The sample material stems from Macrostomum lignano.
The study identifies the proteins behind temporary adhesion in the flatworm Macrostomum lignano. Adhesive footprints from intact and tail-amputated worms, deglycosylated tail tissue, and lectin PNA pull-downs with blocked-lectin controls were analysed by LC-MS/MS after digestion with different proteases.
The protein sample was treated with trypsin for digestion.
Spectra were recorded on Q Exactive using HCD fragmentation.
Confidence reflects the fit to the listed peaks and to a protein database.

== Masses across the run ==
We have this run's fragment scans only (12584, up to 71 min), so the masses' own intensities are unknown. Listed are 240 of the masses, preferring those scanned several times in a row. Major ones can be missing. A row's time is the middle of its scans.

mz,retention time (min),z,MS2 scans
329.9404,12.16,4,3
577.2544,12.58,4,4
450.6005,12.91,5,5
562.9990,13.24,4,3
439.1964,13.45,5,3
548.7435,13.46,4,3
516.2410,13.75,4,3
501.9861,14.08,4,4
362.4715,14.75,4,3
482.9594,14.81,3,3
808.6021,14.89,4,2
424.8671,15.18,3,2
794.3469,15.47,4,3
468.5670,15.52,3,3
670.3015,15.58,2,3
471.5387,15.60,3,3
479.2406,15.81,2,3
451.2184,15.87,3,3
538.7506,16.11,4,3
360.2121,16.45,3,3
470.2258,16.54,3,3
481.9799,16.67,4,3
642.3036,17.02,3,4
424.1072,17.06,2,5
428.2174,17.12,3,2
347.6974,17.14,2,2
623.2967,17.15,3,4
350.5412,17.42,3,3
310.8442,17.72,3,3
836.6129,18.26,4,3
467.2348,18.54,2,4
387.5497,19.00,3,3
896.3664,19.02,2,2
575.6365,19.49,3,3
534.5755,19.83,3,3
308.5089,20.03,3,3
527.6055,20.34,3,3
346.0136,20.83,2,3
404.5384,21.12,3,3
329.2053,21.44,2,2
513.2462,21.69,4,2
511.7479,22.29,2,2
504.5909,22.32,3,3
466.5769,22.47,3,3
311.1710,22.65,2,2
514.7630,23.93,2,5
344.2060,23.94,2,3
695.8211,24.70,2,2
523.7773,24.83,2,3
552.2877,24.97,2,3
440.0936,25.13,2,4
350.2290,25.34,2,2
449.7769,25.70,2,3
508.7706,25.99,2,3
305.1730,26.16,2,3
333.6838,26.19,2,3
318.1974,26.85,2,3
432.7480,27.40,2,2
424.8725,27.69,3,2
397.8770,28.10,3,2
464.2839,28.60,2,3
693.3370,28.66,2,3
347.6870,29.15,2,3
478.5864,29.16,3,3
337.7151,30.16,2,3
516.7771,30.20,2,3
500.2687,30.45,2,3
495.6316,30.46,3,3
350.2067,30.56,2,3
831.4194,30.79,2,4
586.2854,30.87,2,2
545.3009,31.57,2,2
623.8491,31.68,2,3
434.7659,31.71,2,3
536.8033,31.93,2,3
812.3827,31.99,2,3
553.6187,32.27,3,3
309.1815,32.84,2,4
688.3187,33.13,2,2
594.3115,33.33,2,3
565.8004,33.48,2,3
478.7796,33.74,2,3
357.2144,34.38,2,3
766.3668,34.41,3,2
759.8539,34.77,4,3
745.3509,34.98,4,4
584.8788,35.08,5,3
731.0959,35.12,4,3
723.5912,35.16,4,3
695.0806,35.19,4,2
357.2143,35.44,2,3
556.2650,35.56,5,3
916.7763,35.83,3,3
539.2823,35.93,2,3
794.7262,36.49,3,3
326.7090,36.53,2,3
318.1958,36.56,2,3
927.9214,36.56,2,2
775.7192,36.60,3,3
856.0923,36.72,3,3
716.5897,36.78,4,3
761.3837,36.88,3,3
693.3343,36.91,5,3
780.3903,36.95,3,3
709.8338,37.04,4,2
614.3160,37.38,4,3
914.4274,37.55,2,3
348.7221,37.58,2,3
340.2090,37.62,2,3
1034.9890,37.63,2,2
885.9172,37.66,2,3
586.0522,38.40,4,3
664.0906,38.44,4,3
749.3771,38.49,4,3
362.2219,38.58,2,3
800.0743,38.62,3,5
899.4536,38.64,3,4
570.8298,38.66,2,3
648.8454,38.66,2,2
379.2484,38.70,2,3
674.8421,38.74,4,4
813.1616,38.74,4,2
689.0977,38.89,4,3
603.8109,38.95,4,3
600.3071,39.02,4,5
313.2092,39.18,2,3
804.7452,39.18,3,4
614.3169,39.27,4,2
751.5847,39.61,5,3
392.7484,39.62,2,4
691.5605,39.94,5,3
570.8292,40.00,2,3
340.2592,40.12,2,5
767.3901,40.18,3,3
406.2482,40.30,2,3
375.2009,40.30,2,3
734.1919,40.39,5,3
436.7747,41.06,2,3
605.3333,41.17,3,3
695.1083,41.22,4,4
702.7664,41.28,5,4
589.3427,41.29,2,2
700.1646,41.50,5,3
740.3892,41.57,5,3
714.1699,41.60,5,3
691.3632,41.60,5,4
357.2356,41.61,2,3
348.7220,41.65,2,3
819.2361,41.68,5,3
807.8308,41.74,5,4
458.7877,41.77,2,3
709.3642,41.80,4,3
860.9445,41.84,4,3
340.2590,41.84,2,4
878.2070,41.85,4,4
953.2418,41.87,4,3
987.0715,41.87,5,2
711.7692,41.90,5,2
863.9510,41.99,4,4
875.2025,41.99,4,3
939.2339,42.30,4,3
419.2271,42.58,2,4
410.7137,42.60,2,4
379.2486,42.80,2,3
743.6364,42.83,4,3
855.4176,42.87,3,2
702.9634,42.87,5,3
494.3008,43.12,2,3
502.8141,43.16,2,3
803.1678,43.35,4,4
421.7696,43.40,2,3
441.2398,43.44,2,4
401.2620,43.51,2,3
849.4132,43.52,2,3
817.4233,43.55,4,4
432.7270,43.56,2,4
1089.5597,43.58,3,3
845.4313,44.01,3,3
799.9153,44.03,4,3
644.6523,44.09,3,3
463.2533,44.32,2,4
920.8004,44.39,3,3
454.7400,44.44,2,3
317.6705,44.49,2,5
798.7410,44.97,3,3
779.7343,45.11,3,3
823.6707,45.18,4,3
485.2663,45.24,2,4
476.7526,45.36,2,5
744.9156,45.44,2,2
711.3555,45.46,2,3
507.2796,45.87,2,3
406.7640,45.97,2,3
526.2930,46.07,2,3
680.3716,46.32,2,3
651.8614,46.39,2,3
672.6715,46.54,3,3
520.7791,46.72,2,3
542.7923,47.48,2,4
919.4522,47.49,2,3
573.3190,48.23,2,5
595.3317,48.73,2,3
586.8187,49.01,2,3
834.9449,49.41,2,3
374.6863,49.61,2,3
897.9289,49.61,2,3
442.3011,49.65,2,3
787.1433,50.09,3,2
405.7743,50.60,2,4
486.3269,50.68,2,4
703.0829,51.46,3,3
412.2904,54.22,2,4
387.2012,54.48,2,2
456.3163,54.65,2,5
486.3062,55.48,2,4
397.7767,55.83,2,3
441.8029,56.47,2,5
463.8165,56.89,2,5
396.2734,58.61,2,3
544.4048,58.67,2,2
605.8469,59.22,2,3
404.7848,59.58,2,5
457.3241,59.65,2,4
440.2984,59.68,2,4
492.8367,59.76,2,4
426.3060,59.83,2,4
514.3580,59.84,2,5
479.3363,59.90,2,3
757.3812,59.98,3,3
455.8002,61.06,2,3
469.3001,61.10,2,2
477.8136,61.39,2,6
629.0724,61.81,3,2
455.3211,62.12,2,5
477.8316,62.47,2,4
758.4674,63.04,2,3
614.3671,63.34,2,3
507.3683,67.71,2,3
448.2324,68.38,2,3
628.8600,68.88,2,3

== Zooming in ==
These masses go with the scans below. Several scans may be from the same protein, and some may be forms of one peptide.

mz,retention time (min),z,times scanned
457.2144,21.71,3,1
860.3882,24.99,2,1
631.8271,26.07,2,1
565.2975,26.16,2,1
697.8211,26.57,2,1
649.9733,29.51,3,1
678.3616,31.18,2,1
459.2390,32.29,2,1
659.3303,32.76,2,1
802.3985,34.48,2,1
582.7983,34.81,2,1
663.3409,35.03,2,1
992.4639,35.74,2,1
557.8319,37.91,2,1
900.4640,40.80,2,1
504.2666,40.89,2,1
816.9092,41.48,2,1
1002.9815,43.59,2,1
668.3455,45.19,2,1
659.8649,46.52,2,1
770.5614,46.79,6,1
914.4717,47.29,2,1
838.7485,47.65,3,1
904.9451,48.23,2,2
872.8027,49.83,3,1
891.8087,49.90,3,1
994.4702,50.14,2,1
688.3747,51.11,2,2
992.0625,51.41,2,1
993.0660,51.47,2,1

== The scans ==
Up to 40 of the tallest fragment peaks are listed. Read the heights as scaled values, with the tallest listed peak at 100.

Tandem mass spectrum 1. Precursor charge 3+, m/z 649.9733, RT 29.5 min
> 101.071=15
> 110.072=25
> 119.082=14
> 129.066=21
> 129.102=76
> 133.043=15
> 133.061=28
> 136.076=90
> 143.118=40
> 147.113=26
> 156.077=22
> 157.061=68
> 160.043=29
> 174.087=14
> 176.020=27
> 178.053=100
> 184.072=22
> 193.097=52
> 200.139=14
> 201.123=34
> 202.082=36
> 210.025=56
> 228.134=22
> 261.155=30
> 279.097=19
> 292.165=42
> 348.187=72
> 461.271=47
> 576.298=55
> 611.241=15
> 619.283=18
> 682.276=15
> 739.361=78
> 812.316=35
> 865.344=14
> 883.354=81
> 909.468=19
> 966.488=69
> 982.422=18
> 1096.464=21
Candidate: [+57.0215]-GSAGEHSEAVGGLYDISNK
Conf.: 0.60
Not ruled out: none of these [0.40]
Protein: Arginine kinase (A0A1I8I065), if the peptide is right
Annotated peaks: internal-AG-CO at 101.071; immonium H at 110.072; internal-AG at 129.066; y1-H2O at 129.102; immonium Y at 136.076; y1 at 147.113; a2 at 174.087; b2-H2O at 184.072; internal-IS at 201.123; b2 at 202.082; internal-AVG at 228.134; y2 at 261.155; internal-YD at 279.097; y3 at 348.187; y4 at 461.271; y5 at 576.298; y6 at 739.361; b8 at 812.316; b9-H2O at 865.344; b9 at 883.354; y8 at 909.468; y9 at 966.488; b10 at 982.422; b12 at 1096.464

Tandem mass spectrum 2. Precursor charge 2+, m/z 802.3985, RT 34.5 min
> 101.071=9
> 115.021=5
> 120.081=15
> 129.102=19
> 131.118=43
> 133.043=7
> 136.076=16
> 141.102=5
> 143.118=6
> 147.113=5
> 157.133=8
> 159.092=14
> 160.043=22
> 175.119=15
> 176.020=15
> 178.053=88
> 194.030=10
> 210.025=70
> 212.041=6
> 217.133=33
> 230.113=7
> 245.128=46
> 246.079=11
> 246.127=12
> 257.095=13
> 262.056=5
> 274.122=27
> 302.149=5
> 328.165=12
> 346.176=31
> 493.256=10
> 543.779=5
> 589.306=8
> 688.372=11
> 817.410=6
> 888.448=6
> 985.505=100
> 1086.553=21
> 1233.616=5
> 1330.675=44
Candidate: LC[+57.0215]PFTPAEVNVSNR
Conf.: 0.99
Protein: ML domain-containing protein (A0A1I8HBB5)
Annotated peaks: immonium F at 120.081; immonium C(cam) at 133.043; y1 at 175.119; a2 at 246.127; b2 at 274.122; internal-PFT-H2O at 328.165; internal-PFT at 346.176; y9^2 at 493.256; y10^2 at 543.779; y5 at 589.306; y6 at 688.372; y7 at 817.410; y8 at 888.448; y9 at 985.505; y10 at 1086.553; y11 at 1233.616; y12 at 1330.675

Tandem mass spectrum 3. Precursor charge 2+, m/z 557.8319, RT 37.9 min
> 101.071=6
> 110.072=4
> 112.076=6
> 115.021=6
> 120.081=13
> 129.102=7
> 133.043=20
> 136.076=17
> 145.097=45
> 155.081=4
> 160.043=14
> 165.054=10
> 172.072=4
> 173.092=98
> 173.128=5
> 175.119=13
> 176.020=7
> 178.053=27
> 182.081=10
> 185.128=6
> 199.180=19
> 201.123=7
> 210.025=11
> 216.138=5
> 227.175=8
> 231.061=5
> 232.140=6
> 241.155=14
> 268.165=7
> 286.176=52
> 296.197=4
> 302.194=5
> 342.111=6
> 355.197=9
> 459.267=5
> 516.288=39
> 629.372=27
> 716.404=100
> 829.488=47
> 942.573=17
Candidate: TALLAYLPPR
Conf.: 0.55
Not ruled out: none of these [0.45]
Protein: EF-hand domain-containing protein (A0A1I8FBR1), if the peptide is right
Annotated peaks: immonium Y at 136.076; a2 at 145.097; b2-H2O at 155.081; b2 at 173.092; y1 at 175.119; internal-AL at 185.128; internal-LL-CO at 199.180; internal-LL at 227.175; b3-H2O at 268.165; b3 at 286.176; y6 at 716.404; y7 at 829.488; y8 at 942.573

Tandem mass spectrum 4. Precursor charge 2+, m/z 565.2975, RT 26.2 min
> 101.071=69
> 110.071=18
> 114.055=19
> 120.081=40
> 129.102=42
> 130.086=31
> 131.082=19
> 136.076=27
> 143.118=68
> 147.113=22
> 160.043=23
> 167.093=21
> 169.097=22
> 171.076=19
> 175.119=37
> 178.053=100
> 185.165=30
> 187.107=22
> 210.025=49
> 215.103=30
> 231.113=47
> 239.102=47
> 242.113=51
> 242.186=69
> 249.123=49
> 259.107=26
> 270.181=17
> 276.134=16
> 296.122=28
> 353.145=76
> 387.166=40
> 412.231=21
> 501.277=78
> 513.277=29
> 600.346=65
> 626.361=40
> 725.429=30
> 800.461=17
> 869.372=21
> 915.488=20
Candidate: VDDSLVGPTAR
Conf.: 0.99
Protein: Ig-like domain-containing protein (A0A1I8G8W8)
Annotated peaks: y1 at 175.119; a2 at 187.107; b2 at 215.103; y5 at 501.277; y6 at 600.346; y8 at 800.461; y9 at 915.488

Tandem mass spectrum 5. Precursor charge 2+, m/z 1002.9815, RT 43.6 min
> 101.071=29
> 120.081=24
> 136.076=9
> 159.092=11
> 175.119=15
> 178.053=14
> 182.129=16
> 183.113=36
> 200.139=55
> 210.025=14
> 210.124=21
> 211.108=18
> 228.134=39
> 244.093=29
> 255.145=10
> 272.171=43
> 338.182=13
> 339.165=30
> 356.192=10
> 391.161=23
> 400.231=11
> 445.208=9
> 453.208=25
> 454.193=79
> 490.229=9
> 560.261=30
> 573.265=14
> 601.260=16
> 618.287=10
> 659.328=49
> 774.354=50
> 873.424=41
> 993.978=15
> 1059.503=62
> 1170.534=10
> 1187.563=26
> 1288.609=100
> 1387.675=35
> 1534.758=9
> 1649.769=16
Candidate: QVQDFVTQWVDVC[+57.0215]QPR
Conf.: 0.99
Protein: Uncharacterized protein (BOX15_Mlig007627g1, A0A267ENW8)
Annotated peaks: a1 at 101.071; immonium F at 120.081; immonium W at 159.092; y1 at 175.119; a2 at 200.139; b2-H2O at 210.124; b2-NH3 at 211.108; b2 at 228.134; internal-QD at 244.093; y2-NH3 at 255.145; y2 at 272.171; b3-H2O at 338.182; b3-NH3 at 339.165; b3 at 356.192; internal-QDF at 391.161; y3 at 400.231; b4-H2O at 453.208; b4-NH3 at 454.193; internal-VQDF at 490.229; y4 at 560.261; b5-NH3 at 601.260; b5 at 618.287; y5 at 659.328; y6 at 774.354; y7 at 873.424; precursor-H2O^2 at 993.978; y8 at 1059.503; y9-NH3 at 1170.534; y9 at 1187.563; y10 at 1288.609; y11 at 1387.675; y12 at 1534.758; y13 at 1649.769

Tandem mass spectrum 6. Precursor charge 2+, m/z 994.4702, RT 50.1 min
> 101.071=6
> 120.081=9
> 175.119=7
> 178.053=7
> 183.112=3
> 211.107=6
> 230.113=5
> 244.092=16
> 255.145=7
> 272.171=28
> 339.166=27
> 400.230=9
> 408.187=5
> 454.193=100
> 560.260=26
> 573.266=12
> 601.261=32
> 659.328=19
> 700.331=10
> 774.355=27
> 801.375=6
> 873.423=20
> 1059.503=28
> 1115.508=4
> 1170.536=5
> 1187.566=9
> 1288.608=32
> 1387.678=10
Relative to scan 5, the neutral mass is about 17.02 Da lighter. Recurring here: that scan's y4, y5, y6, y7, y8, y9, y10 and y11. Shifted by that mass: that scan's b2 to 211.107, b3 to 339.166, b5 to 601.261.
Candidate: [-17.0265]-QVQDFVTQWVDVC[+57.0215]QPR
Conf.: 0.99
Protein: Uncharacterized protein (BOX15_Mlig007627g1, A0A267ENW8)
Annotated peaks: immonium Q at 101.071; immonium F at 120.081; y1 at 175.119; a2 at 183.112; b2 at 211.107; internal-TQ at 230.113; internal-QD at 244.092; y2-NH3 at 255.145; y2 at 272.171; b3 at 339.166; y3 at 400.230; b4 at 454.193; y4 at 560.260; a5 at 573.266; b5 at 601.261; y5 at 659.328; b6 at 700.331; y6 at 774.355; b7 at 801.375; y7 at 873.423; y8 at 1059.503; b9 at 1115.508; y9-NH3 at 1170.536; y9 at 1187.566; y10 at 1288.608; y11 at 1387.678

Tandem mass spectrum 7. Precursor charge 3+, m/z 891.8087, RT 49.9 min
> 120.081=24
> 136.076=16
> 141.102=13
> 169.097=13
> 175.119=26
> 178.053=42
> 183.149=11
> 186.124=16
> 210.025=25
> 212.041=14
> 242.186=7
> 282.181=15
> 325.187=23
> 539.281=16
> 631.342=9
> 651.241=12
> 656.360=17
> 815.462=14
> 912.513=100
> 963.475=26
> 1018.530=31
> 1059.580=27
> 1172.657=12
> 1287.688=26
Candidate: [+57.0215]-KLEEVYGSPLNVDLFPAIVLEDR
Conf.: 0.40
Not ruled out: none of these [0.60]
Protein: Ig-like domain-containing protein (A0A1I8G8W8), if the peptide is right
Annotated peaks: immonium F at 120.081; immonium Y at 136.076; b2-H2O^2 at 141.102; internal-PA at 169.097; y1 at 175.119; b1 at 186.124; b2-NH3 at 282.181; internal-PLN at 325.187; b4-H2O at 539.281; y5 at 631.342; b5 at 656.360; y7 at 815.462; y8 at 912.513; b8 at 963.475; y9 at 1059.580; y10 at 1172.657; y11 at 1287.688

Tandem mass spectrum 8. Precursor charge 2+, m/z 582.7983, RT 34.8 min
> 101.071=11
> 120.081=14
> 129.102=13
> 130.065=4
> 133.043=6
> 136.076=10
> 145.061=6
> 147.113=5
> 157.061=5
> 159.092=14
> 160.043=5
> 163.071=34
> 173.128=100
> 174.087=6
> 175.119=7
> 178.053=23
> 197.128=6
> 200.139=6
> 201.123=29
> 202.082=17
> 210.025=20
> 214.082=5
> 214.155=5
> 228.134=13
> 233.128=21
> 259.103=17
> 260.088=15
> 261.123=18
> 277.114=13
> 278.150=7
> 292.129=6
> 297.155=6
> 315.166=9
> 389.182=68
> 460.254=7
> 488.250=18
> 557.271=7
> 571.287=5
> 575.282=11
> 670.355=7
Candidate: QLC[+57.0215]GLSWATK picked at isotope +1
Conf.: 0.40
Not ruled out: none of these [0.60]
Protein: Ig-like domain-containing protein (A0A1I8G8W8), if the peptide is right
Annotated peaks: a1 at 101.071; y1-H2O at 129.102; immonium C(cam) at 133.043; y1 at 147.113; immonium W at 159.092; a2 at 214.155; y4-NH3 at 488.250; y5-NH3 at 575.282

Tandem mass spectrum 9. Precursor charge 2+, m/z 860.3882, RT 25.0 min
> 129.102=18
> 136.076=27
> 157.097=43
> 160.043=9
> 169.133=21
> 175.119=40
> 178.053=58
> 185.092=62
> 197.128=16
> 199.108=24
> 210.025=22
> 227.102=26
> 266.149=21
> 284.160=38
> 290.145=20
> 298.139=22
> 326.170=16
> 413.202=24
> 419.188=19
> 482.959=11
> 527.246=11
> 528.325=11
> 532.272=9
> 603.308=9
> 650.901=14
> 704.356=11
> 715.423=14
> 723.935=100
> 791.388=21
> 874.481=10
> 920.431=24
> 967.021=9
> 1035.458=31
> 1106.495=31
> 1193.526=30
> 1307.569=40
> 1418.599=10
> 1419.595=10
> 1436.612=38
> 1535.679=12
Candidate: SPVENSADESTAIEDR
Conf.: 0.99
Protein: Uncharacterized protein (BOX15_Mlig004404g1, A0A267FDT6)
Annotated peaks: a2 at 157.097; internal-PV-CO at 169.133; y1 at 175.119; b2 at 185.092; internal-PV at 197.128; b3-H2O at 266.149; b3 at 284.160; y2 at 290.145; internal-PVE at 326.170; b4 at 413.202; y3 at 419.188; b5 at 527.246; y4 at 532.272; y5 at 603.308; y6 at 704.356; y7 at 791.388; y8 at 920.431; y9 at 1035.458; y10 at 1106.495; y11 at 1193.526; y12 at 1307.569; y13-H2O at 1418.599; y13-NH3 at 1419.595; y13 at 1436.612; y14 at 1535.679

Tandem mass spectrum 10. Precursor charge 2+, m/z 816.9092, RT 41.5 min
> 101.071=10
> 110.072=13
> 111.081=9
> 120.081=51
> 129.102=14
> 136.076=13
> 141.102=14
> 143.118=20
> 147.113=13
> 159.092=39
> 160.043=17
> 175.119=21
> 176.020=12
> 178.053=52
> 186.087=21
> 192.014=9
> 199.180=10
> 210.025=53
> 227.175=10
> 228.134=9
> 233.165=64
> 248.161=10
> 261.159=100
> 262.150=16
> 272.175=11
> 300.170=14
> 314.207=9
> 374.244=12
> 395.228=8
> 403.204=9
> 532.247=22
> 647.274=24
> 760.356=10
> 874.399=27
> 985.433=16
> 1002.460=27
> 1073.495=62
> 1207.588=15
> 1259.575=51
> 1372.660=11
Candidate: FLIWAQNIDENNR
Conf.: 0.99
Protein: Uncharacterized protein (BOX15_Mlig017167g1, A0A267FLR4)
Annotated peaks: immonium Q at 101.071; immonium F at 120.081; immonium W at 159.092; y1 at 175.119; internal-LI-CO at 199.180; internal-LI at 227.175; internal-NI at 228.134; a2 at 233.165; b2 at 261.159; internal-IW-CO at 272.175; internal-IW at 300.170; b3 at 374.244; y3 at 403.204; y4 at 532.247; y5 at 647.274; y6 at 760.356; y7 at 874.399; y8-NH3 at 985.433; y8 at 1002.460; y9 at 1073.495; y10 at 1259.575; y11 at 1372.660

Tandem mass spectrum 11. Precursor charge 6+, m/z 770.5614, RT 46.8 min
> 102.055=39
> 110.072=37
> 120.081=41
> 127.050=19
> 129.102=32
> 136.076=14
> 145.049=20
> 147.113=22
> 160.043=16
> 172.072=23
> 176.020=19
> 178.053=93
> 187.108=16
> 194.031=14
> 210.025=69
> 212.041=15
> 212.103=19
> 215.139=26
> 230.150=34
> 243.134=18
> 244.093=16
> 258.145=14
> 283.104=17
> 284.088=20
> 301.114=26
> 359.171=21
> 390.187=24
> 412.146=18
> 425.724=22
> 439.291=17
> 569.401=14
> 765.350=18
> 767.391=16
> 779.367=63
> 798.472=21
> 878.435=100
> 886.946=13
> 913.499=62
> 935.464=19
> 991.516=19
Candidate: unidentified

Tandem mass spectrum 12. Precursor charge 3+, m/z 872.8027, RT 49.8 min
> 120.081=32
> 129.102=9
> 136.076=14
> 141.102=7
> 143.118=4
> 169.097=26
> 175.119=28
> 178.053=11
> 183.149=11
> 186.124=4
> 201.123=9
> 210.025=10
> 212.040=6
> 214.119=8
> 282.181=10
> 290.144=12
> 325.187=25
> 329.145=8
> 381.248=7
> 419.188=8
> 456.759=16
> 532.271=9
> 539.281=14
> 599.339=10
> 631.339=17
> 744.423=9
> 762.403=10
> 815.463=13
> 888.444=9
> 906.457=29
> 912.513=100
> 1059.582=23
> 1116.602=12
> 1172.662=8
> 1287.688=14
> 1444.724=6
Candidate: KLEEVYGSPLNVDLFPAIVLEDR
Conf.: 0.99
Protein: Ig-like domain-containing protein (A0A1I8G8W8)
Annotated peaks: immonium F at 120.081; immonium Y at 136.076; internal-PA-CO at 141.102; internal-PA at 169.097; y1 at 175.119; internal-NV-CO at 186.124; internal-NV at 214.119; internal-PAI at 282.181; y2 at 290.144; internal-PLN at 325.187; internal-NVD at 329.145; internal-PAIV at 381.248; y3 at 419.188; y8^2 at 456.759; y4 at 532.271; internal-PLNVD at 539.281; b5 at 599.339; y5 at 631.339; y6 at 744.423; b6 at 762.403; y7 at 815.463; b8-H2O at 888.444; b8 at 906.457; y8 at 912.513; y9 at 1059.582; b10 at 1116.602; y10 at 1172.662; y11 at 1287.688; b13 at 1444.724

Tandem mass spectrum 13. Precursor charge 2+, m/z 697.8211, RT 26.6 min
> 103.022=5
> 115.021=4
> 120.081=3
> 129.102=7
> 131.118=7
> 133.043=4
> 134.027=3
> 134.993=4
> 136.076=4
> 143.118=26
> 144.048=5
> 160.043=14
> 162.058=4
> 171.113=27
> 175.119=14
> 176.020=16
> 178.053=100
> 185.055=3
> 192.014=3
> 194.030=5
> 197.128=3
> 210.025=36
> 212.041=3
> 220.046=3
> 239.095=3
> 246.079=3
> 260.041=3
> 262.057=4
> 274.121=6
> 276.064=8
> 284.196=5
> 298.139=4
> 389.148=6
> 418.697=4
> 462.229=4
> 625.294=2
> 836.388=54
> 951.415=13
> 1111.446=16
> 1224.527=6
Candidate: AVIC[+57.0215]DPNYATDR
Conf.: 0.99
Protein: Uncharacterized protein (BOX15_Mlig017167g1, A0A267FLR4)
Annotated peaks: immonium C(cam) at 133.043; immonium Y at 136.076; a2 at 143.118; b2 at 171.113; y1 at 175.119; b3 at 284.196; internal-IC[+57.0215]D at 389.148; y7^2 at 418.697; y4 at 462.229; y5 at 625.294; y7 at 836.388; y8 at 951.415; y9 at 1111.446; y10 at 1224.527

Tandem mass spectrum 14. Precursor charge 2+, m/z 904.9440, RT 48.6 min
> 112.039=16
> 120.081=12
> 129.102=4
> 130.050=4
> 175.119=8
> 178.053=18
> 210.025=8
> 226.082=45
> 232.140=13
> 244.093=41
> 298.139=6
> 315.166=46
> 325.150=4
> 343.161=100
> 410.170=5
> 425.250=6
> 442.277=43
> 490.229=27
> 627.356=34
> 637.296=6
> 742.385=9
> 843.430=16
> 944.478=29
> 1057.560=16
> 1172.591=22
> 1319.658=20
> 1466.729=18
Candidate: no peptide assigned

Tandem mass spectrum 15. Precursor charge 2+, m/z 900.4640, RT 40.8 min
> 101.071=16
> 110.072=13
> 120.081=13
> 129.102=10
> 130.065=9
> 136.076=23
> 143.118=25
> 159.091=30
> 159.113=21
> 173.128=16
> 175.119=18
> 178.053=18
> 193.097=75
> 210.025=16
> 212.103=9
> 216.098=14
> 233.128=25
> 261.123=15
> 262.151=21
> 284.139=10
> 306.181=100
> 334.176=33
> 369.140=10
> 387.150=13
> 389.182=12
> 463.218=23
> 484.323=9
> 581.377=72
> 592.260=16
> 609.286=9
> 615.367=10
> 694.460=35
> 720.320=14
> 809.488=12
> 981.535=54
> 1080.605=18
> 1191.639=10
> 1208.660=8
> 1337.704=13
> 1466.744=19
Candidate: [+57.0215]-YLEEQVGDDIPPVLR
Conf.: 0.75
Not ruled out: none of these [0.25]
Protein: Uncharacterized protein (BOX15_Mlig007627g1, A0A267ENW8), if the peptide is right
Annotated peaks: immonium Q at 101.071; immonium Y at 136.076; y1 at 175.119; a1 at 193.097; a2 at 306.181; b2 at 334.176; internal-EEQ-H2O at 369.140; internal-EEQ at 387.150; b3 at 463.218; y4 at 484.323; y5 at 581.377; b4 at 592.260; y6 at 694.460; b5 at 720.320; y7 at 809.488; y9 at 981.535; y10 at 1080.605; y11-NH3 at 1191.639; y11 at 1208.660; y12 at 1337.704; y13 at 1466.744

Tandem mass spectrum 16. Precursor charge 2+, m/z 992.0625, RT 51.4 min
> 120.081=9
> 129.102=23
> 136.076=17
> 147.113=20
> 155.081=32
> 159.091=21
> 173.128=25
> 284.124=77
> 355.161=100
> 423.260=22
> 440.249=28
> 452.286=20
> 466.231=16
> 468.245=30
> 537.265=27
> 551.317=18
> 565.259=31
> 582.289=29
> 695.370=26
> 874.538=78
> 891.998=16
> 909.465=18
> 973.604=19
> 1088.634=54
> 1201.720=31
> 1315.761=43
Candidate: SLPGEALNIDVPLLQYIK
Conf.: 0.99
Protein: Ig-like domain-containing protein (A0A1I8G8W8)
Annotated peaks: y1-H2O at 129.102; immonium Y at 136.076; y1 at 147.113; internal-PG at 155.081; a2 at 173.128; internal-PGE at 284.124; internal-PGEA at 355.161; y3 at 423.260; internal-PLLQ at 452.286; b5-H2O at 466.231; internal-PGEAL at 468.245; b6-H2O at 537.265; y4 at 551.317; internal-PGEALN at 582.289; y7 at 874.538; y16^2 at 891.998; y8 at 973.604; y9 at 1088.634; y10 at 1201.720; y11 at 1315.761

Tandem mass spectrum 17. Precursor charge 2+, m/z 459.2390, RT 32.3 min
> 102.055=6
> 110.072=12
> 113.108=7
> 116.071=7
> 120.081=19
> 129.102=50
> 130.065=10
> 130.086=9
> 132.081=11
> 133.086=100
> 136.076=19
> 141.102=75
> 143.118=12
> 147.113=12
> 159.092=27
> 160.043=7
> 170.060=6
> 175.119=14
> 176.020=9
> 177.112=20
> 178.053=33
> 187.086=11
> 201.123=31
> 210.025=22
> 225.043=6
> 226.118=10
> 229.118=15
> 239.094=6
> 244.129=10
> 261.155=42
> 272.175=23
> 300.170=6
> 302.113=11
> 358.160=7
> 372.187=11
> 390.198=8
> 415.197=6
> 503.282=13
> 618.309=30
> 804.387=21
Candidate: IWDLENK
Conf.: 0.99
Protein: Small ribosomal subunit protein RACK1 (A0A1I8G4W9)
Annotated peaks: immonium E at 102.055; y1-H2O at 129.102; y1-NH3 at 130.086; y1 at 147.113; immonium W at 159.092; y2-NH3 at 244.129; y2 at 261.155; a2 at 272.175; b2 at 300.170; internal-DLE at 358.160; y3-H2O at 372.187; y3 at 390.198; b3 at 415.197; y4 at 503.282; y5 at 618.309; y6 at 804.387

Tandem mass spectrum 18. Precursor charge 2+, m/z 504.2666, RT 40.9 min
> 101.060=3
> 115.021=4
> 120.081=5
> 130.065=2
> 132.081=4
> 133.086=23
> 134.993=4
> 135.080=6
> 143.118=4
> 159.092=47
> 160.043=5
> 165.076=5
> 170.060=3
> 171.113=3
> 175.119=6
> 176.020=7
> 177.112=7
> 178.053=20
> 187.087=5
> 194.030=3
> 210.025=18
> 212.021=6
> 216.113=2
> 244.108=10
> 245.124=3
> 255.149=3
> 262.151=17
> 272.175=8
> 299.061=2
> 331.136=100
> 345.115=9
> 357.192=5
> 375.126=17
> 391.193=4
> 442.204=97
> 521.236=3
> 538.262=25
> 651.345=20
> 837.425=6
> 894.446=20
Candidate: IGWIFESR
Conf.: 0.99
Protein: Ig-like domain-containing protein (A0A1I8G8W8)
Annotated peaks: immonium F at 120.081; a2 at 143.118; immonium W at 159.092; b2 at 171.113; y1 at 175.119; y2-NH3 at 245.124; y2 at 262.151; b3 at 357.192; y3 at 391.193; y4-NH3 at 521.236; y4 at 538.262; y5 at 651.345; y6 at 837.425; y7 at 894.446

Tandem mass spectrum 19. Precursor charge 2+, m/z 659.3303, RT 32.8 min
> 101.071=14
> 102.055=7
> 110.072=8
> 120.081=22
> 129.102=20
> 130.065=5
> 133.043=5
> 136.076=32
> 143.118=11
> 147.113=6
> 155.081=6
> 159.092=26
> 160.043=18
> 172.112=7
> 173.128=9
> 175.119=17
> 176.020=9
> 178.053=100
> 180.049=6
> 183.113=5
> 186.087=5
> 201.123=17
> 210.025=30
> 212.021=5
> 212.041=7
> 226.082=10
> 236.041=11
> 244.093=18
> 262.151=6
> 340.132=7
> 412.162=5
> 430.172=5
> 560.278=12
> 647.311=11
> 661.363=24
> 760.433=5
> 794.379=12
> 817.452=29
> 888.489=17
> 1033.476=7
Candidate: ENWAGVGTQLSR
Conf.: 0.99
Protein: ML domain-containing protein (A0A1I8HBB5)
Annotated peaks: immonium Q at 101.071; a1 at 102.055; immonium W at 159.092; y1 at 175.119; b2-H2O at 226.082; b2 at 244.093; y2 at 262.151; b3-H2O at 412.162; b3 at 430.172; y6 at 661.363; y7 at 760.433; y8 at 817.452; y9 at 888.489

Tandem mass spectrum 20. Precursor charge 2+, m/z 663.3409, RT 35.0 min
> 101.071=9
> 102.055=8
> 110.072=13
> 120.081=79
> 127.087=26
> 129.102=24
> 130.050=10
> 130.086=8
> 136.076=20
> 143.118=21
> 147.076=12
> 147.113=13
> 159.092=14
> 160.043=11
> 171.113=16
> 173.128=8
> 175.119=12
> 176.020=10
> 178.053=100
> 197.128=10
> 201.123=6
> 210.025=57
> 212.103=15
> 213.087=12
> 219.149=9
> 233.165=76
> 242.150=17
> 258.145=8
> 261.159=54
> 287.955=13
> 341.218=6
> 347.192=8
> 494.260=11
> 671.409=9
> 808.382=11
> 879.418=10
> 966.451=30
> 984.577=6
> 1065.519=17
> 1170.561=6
Candidate: LFVSAANEFAEK
Conf.: 0.99
Protein: COesterase domain-containing protein (A0A1I8I8G1)
Annotated peaks: immonium E at 102.055; immonium F at 120.081; y1-H2O at 129.102; y1-NH3 at 130.086; y1 at 147.113; a2 at 233.165; y2-H2O at 258.145; b2 at 261.159; y3 at 347.192; y4 at 494.260; y7 at 808.382; y8 at 879.418; y9 at 966.451; y10 at 1065.519

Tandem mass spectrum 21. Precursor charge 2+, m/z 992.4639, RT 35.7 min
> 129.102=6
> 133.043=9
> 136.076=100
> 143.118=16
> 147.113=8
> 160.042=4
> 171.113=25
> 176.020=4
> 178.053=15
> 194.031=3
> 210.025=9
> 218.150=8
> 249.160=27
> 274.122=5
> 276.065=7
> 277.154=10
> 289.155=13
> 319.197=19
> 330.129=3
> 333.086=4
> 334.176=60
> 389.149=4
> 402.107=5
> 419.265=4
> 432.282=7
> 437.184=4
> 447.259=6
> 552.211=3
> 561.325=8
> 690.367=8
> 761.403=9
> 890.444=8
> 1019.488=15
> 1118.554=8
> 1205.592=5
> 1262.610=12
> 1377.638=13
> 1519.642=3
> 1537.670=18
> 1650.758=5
Candidate: AVYIC[+57.0215]DGSVEEAEEITAK
Conf.: 0.99
Protein: Uncharacterized protein (BOX15_Mlig007627g1, A0A267ENW8)
Annotated peaks: y1-H2O at 129.102; immonium C(cam) at 133.043; immonium Y at 136.076; a2 at 143.118; y1 at 147.113; b2 at 171.113; y2 at 218.150; internal-YI-CO at 249.160; internal-IC[+57.0215] at 274.122; internal-C[+57.0215]D at 276.065; internal-YI at 277.154; y3 at 319.197; internal-EEA at 330.129; internal-C[+57.0215]DG at 333.086; b3 at 334.176; internal-IC[+57.0215]D at 389.149; a4 at 419.265; y4 at 432.282; internal-YIC[+57.0215] at 437.184; b4 at 447.259; internal-YIC[+57.0215]D at 552.211; y5 at 561.325; y6 at 690.367; y7 at 761.403; y8 at 890.444; y9 at 1019.488; y10 at 1118.554; y11 at 1205.592; y12 at 1262.610; y13 at 1377.638; y14 at 1537.670; y15 at 1650.758

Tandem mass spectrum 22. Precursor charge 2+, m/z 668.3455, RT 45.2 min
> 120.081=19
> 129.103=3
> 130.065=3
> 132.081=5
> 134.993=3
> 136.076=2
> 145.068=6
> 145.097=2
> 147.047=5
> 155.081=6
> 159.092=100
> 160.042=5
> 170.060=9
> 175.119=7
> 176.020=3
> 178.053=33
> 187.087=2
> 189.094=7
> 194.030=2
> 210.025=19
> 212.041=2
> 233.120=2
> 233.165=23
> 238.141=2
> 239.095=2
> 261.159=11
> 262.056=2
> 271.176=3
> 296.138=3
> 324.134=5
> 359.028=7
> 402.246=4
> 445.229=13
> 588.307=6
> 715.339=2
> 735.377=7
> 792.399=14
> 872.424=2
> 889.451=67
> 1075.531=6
Candidate: FLWPGFGENIR
Conf.: 0.99
Protein: Uncharacterized protein (BOX15_Mlig007627g1, A0A267ENW8)
Annotated peaks: immonium F at 120.081; internal-PG at 155.081; immonium W at 159.092; y1 at 175.119; a2 at 233.165; b2 at 261.159; y2-NH3 at 271.176; y3 at 402.246; y8^2 at 445.229; y5 at 588.307; y6 at 735.377; y7 at 792.399; y8-NH3 at 872.424; y8 at 889.451; y9 at 1075.531

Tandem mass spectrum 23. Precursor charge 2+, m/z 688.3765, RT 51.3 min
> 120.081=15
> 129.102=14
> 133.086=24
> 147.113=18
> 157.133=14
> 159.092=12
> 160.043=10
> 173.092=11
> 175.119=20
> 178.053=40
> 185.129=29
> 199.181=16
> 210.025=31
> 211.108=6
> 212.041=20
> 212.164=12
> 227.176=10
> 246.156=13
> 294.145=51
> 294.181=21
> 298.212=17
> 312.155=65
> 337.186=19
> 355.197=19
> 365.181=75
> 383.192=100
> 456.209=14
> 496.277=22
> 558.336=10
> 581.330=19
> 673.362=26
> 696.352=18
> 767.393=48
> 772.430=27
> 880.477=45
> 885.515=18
Candidate: [-17.0265]-QVTALLADSSLFK
Conf.: 0.99
Protein: alanine transaminase (A0A1I8GBC8)
Annotated peaks: immonium F at 120.081; y1-H2O at 129.102; y1 at 147.113; internal-AL-CO at 157.133; internal-TA at 173.092; internal-AL at 185.129; internal-LL-CO at 199.181; b2 at 211.108; internal-LL at 227.176; b3-H2O at 294.145; y2 at 294.181; internal-ALL at 298.212; b3 at 312.155; a4 at 355.197; b4-H2O at 365.181; b4 at 383.192; b5 at 496.277; y5 at 581.330; y6 at 696.352; y7 at 767.393; y8 at 880.477

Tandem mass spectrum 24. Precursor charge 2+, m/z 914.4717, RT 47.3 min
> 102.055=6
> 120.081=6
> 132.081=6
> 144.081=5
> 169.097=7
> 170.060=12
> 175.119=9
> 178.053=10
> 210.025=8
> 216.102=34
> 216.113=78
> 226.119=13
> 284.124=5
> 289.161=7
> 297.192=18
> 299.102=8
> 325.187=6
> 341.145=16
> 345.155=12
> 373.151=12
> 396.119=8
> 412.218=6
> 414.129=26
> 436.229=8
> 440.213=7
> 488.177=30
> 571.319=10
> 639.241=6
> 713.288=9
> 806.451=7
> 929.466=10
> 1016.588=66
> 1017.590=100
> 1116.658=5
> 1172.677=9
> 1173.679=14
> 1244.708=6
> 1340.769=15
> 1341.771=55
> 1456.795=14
Candidate: [+57.0215]-WEDPAGVPISGIIFGGR
Conf.: 0.55
Not ruled out: WE[+57.0215]DPAGVPISGIIFGGR [0.15]; none of these [0.30]
Too few site-determining ions to place the modification firmly.
Protein: Uncharacterized protein (BOX15_Mlig007627g1, A0A267ENW8), if the peptide is right
Annotated peaks for the first candidate: immonium E at 102.055; immonium F at 120.081; y1 at 175.119; a1 at 216.113; internal-PAG at 226.119; internal-DPA at 284.124; y3 at 289.161; internal-PAGV at 325.187; internal-DPAG at 341.145; a2 at 345.155; b2 at 373.151; y4 at 436.229; b3 at 488.177; b6 at 713.288; y8 at 806.451; y10 at 1016.588; y12 at 1172.677; y14 at 1340.769

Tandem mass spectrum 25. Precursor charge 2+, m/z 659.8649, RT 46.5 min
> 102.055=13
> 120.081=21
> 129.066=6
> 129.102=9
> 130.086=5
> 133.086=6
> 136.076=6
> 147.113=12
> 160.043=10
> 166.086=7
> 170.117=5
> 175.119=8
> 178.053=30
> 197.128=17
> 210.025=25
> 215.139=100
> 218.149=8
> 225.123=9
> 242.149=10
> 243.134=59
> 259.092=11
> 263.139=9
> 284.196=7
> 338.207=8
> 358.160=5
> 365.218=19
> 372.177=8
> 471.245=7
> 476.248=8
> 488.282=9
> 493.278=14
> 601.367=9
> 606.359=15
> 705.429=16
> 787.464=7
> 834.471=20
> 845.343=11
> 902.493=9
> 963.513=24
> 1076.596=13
Candidate: EIIEEVLQFAK
Conf.: 0.99
Protein: alanine transaminase (A0A1I8GBC8)
Annotated peaks: a1 at 102.055; immonium F at 120.081; y1-H2O at 129.102; y1-NH3 at 130.086; y1 at 147.113; a2 at 215.139; y2 at 218.149; b2-H2O at 225.123; internal-LQ at 242.149; b2 at 243.134; internal-EE at 259.092; b3-H2O at 338.207; internal-EEV at 358.160; y3 at 365.218; internal-IEE at 372.177; internal-IEEV at 471.245; y4-NH3 at 476.248; y4 at 493.278; y5 at 606.359; y6 at 705.429; y7 at 834.471; y8 at 963.513; y9 at 1076.596

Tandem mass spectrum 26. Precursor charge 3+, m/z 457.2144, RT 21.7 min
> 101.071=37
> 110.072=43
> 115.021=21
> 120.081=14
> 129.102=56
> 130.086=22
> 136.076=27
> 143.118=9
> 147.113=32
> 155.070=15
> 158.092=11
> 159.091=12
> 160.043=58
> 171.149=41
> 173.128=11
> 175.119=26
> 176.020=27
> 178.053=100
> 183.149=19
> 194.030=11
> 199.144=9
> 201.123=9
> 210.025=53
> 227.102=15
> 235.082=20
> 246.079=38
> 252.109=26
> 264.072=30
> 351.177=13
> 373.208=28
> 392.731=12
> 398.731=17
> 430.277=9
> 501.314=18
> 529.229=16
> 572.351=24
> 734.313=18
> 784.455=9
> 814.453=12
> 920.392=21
Candidate: VVNHWSC[+57.0215]NPEK
Conf.: 0.99
Protein: Uncharacterized protein (BOX15_Mlig007627g1, A0A267ENW8)
Annotated peaks: immonium H at 110.072; y1-H2O at 129.102; y1-NH3 at 130.086; y1 at 147.113; immonium W at 159.091; a2 at 171.149; b2 at 199.144; internal-VNH at 351.177; y3 at 373.208; y8^2 at 529.229; y6 at 734.313; y7 at 920.392

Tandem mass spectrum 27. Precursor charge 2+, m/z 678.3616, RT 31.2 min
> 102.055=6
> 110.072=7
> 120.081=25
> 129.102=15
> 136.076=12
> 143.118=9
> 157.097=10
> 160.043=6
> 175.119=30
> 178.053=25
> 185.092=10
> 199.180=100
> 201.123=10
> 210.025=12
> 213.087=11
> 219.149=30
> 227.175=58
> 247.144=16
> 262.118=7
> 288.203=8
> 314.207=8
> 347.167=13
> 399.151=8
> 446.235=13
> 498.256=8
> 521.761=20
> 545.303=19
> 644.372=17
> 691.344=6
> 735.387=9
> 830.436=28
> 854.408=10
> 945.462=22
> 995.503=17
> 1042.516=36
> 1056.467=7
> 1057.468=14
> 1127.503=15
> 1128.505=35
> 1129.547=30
Candidate: ILSPDGEVVVGDR
Conf.: 0.99
Protein: Ig-like domain-containing protein (A0A1I8G8W8)
Annotated peaks: immonium E at 102.055; internal-VG-CO at 129.102; internal-VG at 157.097; y1 at 175.119; internal-SP at 185.092; a2 at 199.180; internal-LS at 201.123; internal-PD at 213.087; b2 at 227.175; b3 at 314.207; y3 at 347.167; internal-PDGE at 399.151; y4 at 446.235; y10^2 at 521.761; y5 at 545.303; y6 at 644.372; y8 at 830.436; y9 at 945.462; y10 at 1042.516; y11 at 1129.547

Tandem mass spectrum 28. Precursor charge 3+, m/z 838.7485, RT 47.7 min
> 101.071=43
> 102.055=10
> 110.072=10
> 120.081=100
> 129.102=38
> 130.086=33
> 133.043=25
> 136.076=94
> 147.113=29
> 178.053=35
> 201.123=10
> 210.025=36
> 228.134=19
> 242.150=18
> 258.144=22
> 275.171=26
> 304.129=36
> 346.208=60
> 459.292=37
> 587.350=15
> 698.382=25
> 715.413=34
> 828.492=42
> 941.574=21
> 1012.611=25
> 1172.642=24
Candidate: SSFAENDVTVQYC[+57.0215]ALIQQLAQK picked at isotope +1
Conf.: 0.85
Not ruled out: none of these [0.15]
Protein: Roadblock/LAMTOR2 domain-containing protein (BOX15_Mlig029386g2, A0A267FK86)
Annotated peaks: immonium Q at 101.071; immonium E at 102.055; immonium F at 120.081; y1-H2O at 129.102; y1-NH3 at 130.086; immonium C(cam) at 133.043; immonium Y at 136.076; y1 at 147.113; internal-VT at 201.123; internal-VQ at 228.134; internal-IQ at 242.150; y2-NH3 at 258.144; y2 at 275.171; b3-H2O at 304.129; y3 at 346.208; y4 at 459.292; y5 at 587.350; y6-NH3 at 698.382; y6 at 715.413; y7 at 828.492; y8 at 941.574; y9 at 1012.611; y10 at 1172.642

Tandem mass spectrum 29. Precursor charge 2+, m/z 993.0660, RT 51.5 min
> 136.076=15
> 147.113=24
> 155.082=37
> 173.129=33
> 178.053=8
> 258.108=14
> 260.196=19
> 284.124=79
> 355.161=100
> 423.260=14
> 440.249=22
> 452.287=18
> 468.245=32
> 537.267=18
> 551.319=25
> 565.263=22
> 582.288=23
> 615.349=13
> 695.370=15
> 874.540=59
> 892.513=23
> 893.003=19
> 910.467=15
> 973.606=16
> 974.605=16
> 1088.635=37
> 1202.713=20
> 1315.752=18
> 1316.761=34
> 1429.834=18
Candidate: SLPGEALNIDVPLLQYIK picked at isotope +2
Conf.: 0.90
Protein: Ig-like domain-containing protein (A0A1I8G8W8)
Annotated peaks: immonium Y at 136.076; y1 at 147.113; a2 at 173.129; internal-GEA at 258.108; y2 at 260.196; internal-PGE at 284.124; internal-PGEA at 355.161; y3 at 423.260; internal-PLLQ at 452.287; internal-PGEAL at 468.245; b6-H2O at 537.267; y4 at 551.319; internal-PGEALN at 582.288; internal-PLLQY at 615.349; y7 at 874.540; y8 at 973.606; y8+i at 974.605; y9 at 1088.635; y11 at 1315.752; y11+i at 1316.761

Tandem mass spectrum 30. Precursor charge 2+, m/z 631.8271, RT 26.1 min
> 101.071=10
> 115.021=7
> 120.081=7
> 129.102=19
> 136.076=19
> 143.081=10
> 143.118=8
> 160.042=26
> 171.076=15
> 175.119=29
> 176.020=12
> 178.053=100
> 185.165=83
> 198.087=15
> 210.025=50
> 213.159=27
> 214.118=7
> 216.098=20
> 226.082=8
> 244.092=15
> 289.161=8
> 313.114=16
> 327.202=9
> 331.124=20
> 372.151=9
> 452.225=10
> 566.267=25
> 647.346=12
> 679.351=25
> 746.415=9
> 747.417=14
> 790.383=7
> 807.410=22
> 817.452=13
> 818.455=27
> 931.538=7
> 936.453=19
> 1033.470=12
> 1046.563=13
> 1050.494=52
Candidate: LVNEQLNYNR
Conf.: 0.99
Protein: COesterase domain-containing protein (A0A1I8I8G1)
Annotated peaks: immonium Q at 101.071; immonium Y at 136.076; y1 at 175.119; a2 at 185.165; b2 at 213.159; internal-VN at 214.118; internal-NE-CO at 216.098; internal-NE-H2O at 226.082; internal-NE at 244.092; y2 at 289.161; b3 at 327.202; internal-NEQ at 372.151; y3 at 452.225; y4 at 566.267; y5 at 679.351; y6-NH3 at 790.383; y6 at 807.410; y7 at 936.453; y8-NH3 at 1033.470; y8 at 1050.494

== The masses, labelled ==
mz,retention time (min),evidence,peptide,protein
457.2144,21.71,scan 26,VVNHWSC[+57.0215]NPEK,Uncharacterized protein (A0A267ENW8)
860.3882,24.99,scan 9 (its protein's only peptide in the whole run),SPVENSADESTAIEDR,Uncharacterized protein (A0A267FDT6) (rests on one peptide)
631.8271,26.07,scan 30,LVNEQLNYNR,COesterase domain-containing protein (A0A1I8I8G1)
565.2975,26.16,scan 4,VDDSLVGPTAR,Ig-like domain-containing protein (A0A1I8G8W8)
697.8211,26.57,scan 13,AVIC[+57.0215]DPNYATDR,Uncharacterized protein (A0A267FLR4)
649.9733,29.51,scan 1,[+57.0215]-GSAGEHSEAVGGLYDISNK (uncertain),"Arginine kinase (A0A1I8I065), if the peptide is right"
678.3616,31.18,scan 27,ILSPDGEVVVGDR,Ig-like domain-containing protein (A0A1I8G8W8)
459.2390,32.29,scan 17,IWDLENK,Small ribosomal subunit protein RACK1 (A0A1I8G4W9)
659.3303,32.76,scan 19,ENWAGVGTQLSR,ML domain-containing protein (A0A1I8HBB5)
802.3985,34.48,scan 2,LC[+57.0215]PFTPAEVNVSNR,ML domain-containing protein (A0A1I8HBB5)
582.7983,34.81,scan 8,QLC[+57.0215]GLSWATK picked at isotope +1 (only a guess),"Ig-like domain-containing protein (A0A1I8G8W8), if the peptide is right"
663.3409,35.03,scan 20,LFVSAANEFAEK,COesterase domain-containing protein (A0A1I8I8G1)
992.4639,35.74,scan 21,AVYIC[+57.0215]DGSVEEAEEITAK,Uncharacterized protein (A0A267ENW8)
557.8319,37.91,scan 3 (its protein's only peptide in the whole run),TALLAYLPPR (uncertain),"EF-hand domain-containing protein (A0A1I8FBR1), if the peptide is right (rests on one peptide)"
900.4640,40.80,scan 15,[+57.0215]-YLEEQVGDDIPPVLR (uncertain),"Uncharacterized protein (A0A267ENW8), if the peptide is right"
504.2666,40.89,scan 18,IGWIFESR,Ig-like domain-containing protein (A0A1I8G8W8)
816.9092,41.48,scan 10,FLIWAQNIDENNR,Uncharacterized protein (A0A267FLR4)
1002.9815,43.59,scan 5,QVQDFVTQWVDVC[+57.0215]QPR,Uncharacterized protein (A0A267ENW8)
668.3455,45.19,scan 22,FLWPGFGENIR,Uncharacterized protein (A0A267ENW8)
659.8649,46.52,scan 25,EIIEEVLQFAK,alanine transaminase (A0A1I8GBC8)
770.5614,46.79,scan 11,unassigned,-
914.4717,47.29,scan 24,[+57.0215]-WEDPAGVPISGIIFGGR (uncertain),"Uncharacterized protein (A0A267ENW8), if the peptide is right"
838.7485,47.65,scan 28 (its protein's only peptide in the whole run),SSFAENDVTVQYC[+57.0215]ALIQQLAQK picked at isotope +1,Roadblock/LAMTOR2 domain-containing protein (A0A267FK86) (rests on one peptide)
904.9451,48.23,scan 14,unassigned,-
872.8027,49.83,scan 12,KLEEVYGSPLNVDLFPAIVLEDR,Ig-like domain-containing protein (A0A1I8G8W8)
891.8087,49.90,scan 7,[+57.0215]-KLEEVYGSPLNVDLFPAIVLEDR (only a guess),"Ig-like domain-containing protein (A0A1I8G8W8), if the peptide is right"
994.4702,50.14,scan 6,[-17.0265]-QVQDFVTQWVDVC[+57.0215]QPR,Uncharacterized protein (A0A267ENW8)
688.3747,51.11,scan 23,[-17.0265]-QVTALLADSSLFK,alanine transaminase (A0A1I8GBC8)
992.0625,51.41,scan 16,SLPGEALNIDVPLLQYIK,Ig-like domain-containing protein (A0A1I8G8W8)
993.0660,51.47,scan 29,SLPGEALNIDVPLLQYIK picked at isotope +2,Ig-like domain-containing protein (A0A1I8G8W8)

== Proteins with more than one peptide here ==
- Scans 2 and 19: 2 peptides of ML domain-containing protein (A0A1I8HBB5). These scans cover residues 274-285 and 301-314 of its 361 residues.
- Scans 4, 12, 16, 18, 27 and 29: 5 peptides of Ig-like domain-containing protein (A0A1I8G8W8). These scans cover residues 81-93, 175-182, 323-340 and 822-855 of its 966 residues. Scans 7 and 8 may belong here too.
- Scans 5, 6, 21, 22 and 26: 4 peptides of Uncharacterized protein (BOX15_Mlig007627g1, A0A267ENW8). These scans cover residues 35-68, 216-226 and 536-546 of its 633 residues. Scans 15 and 24 may belong here too.
- Scans 10 and 13: 2 peptides of Uncharacterized protein (BOX15_Mlig017167g1, A0A267FLR4). These scans cover residues 142-154 and 279-290 of its 444 residues.
- Scans 20 and 30: 2 peptides of COesterase domain-containing protein (A0A1I8I8G1). These scans cover residues 1116-1125 and 1245-1256 of its 1476 residues.
- Scans 23 and 25: 2 peptides of alanine transaminase (A0A1I8GBC8). These scans cover residues 75-87 and 245-255 of its 524 residues.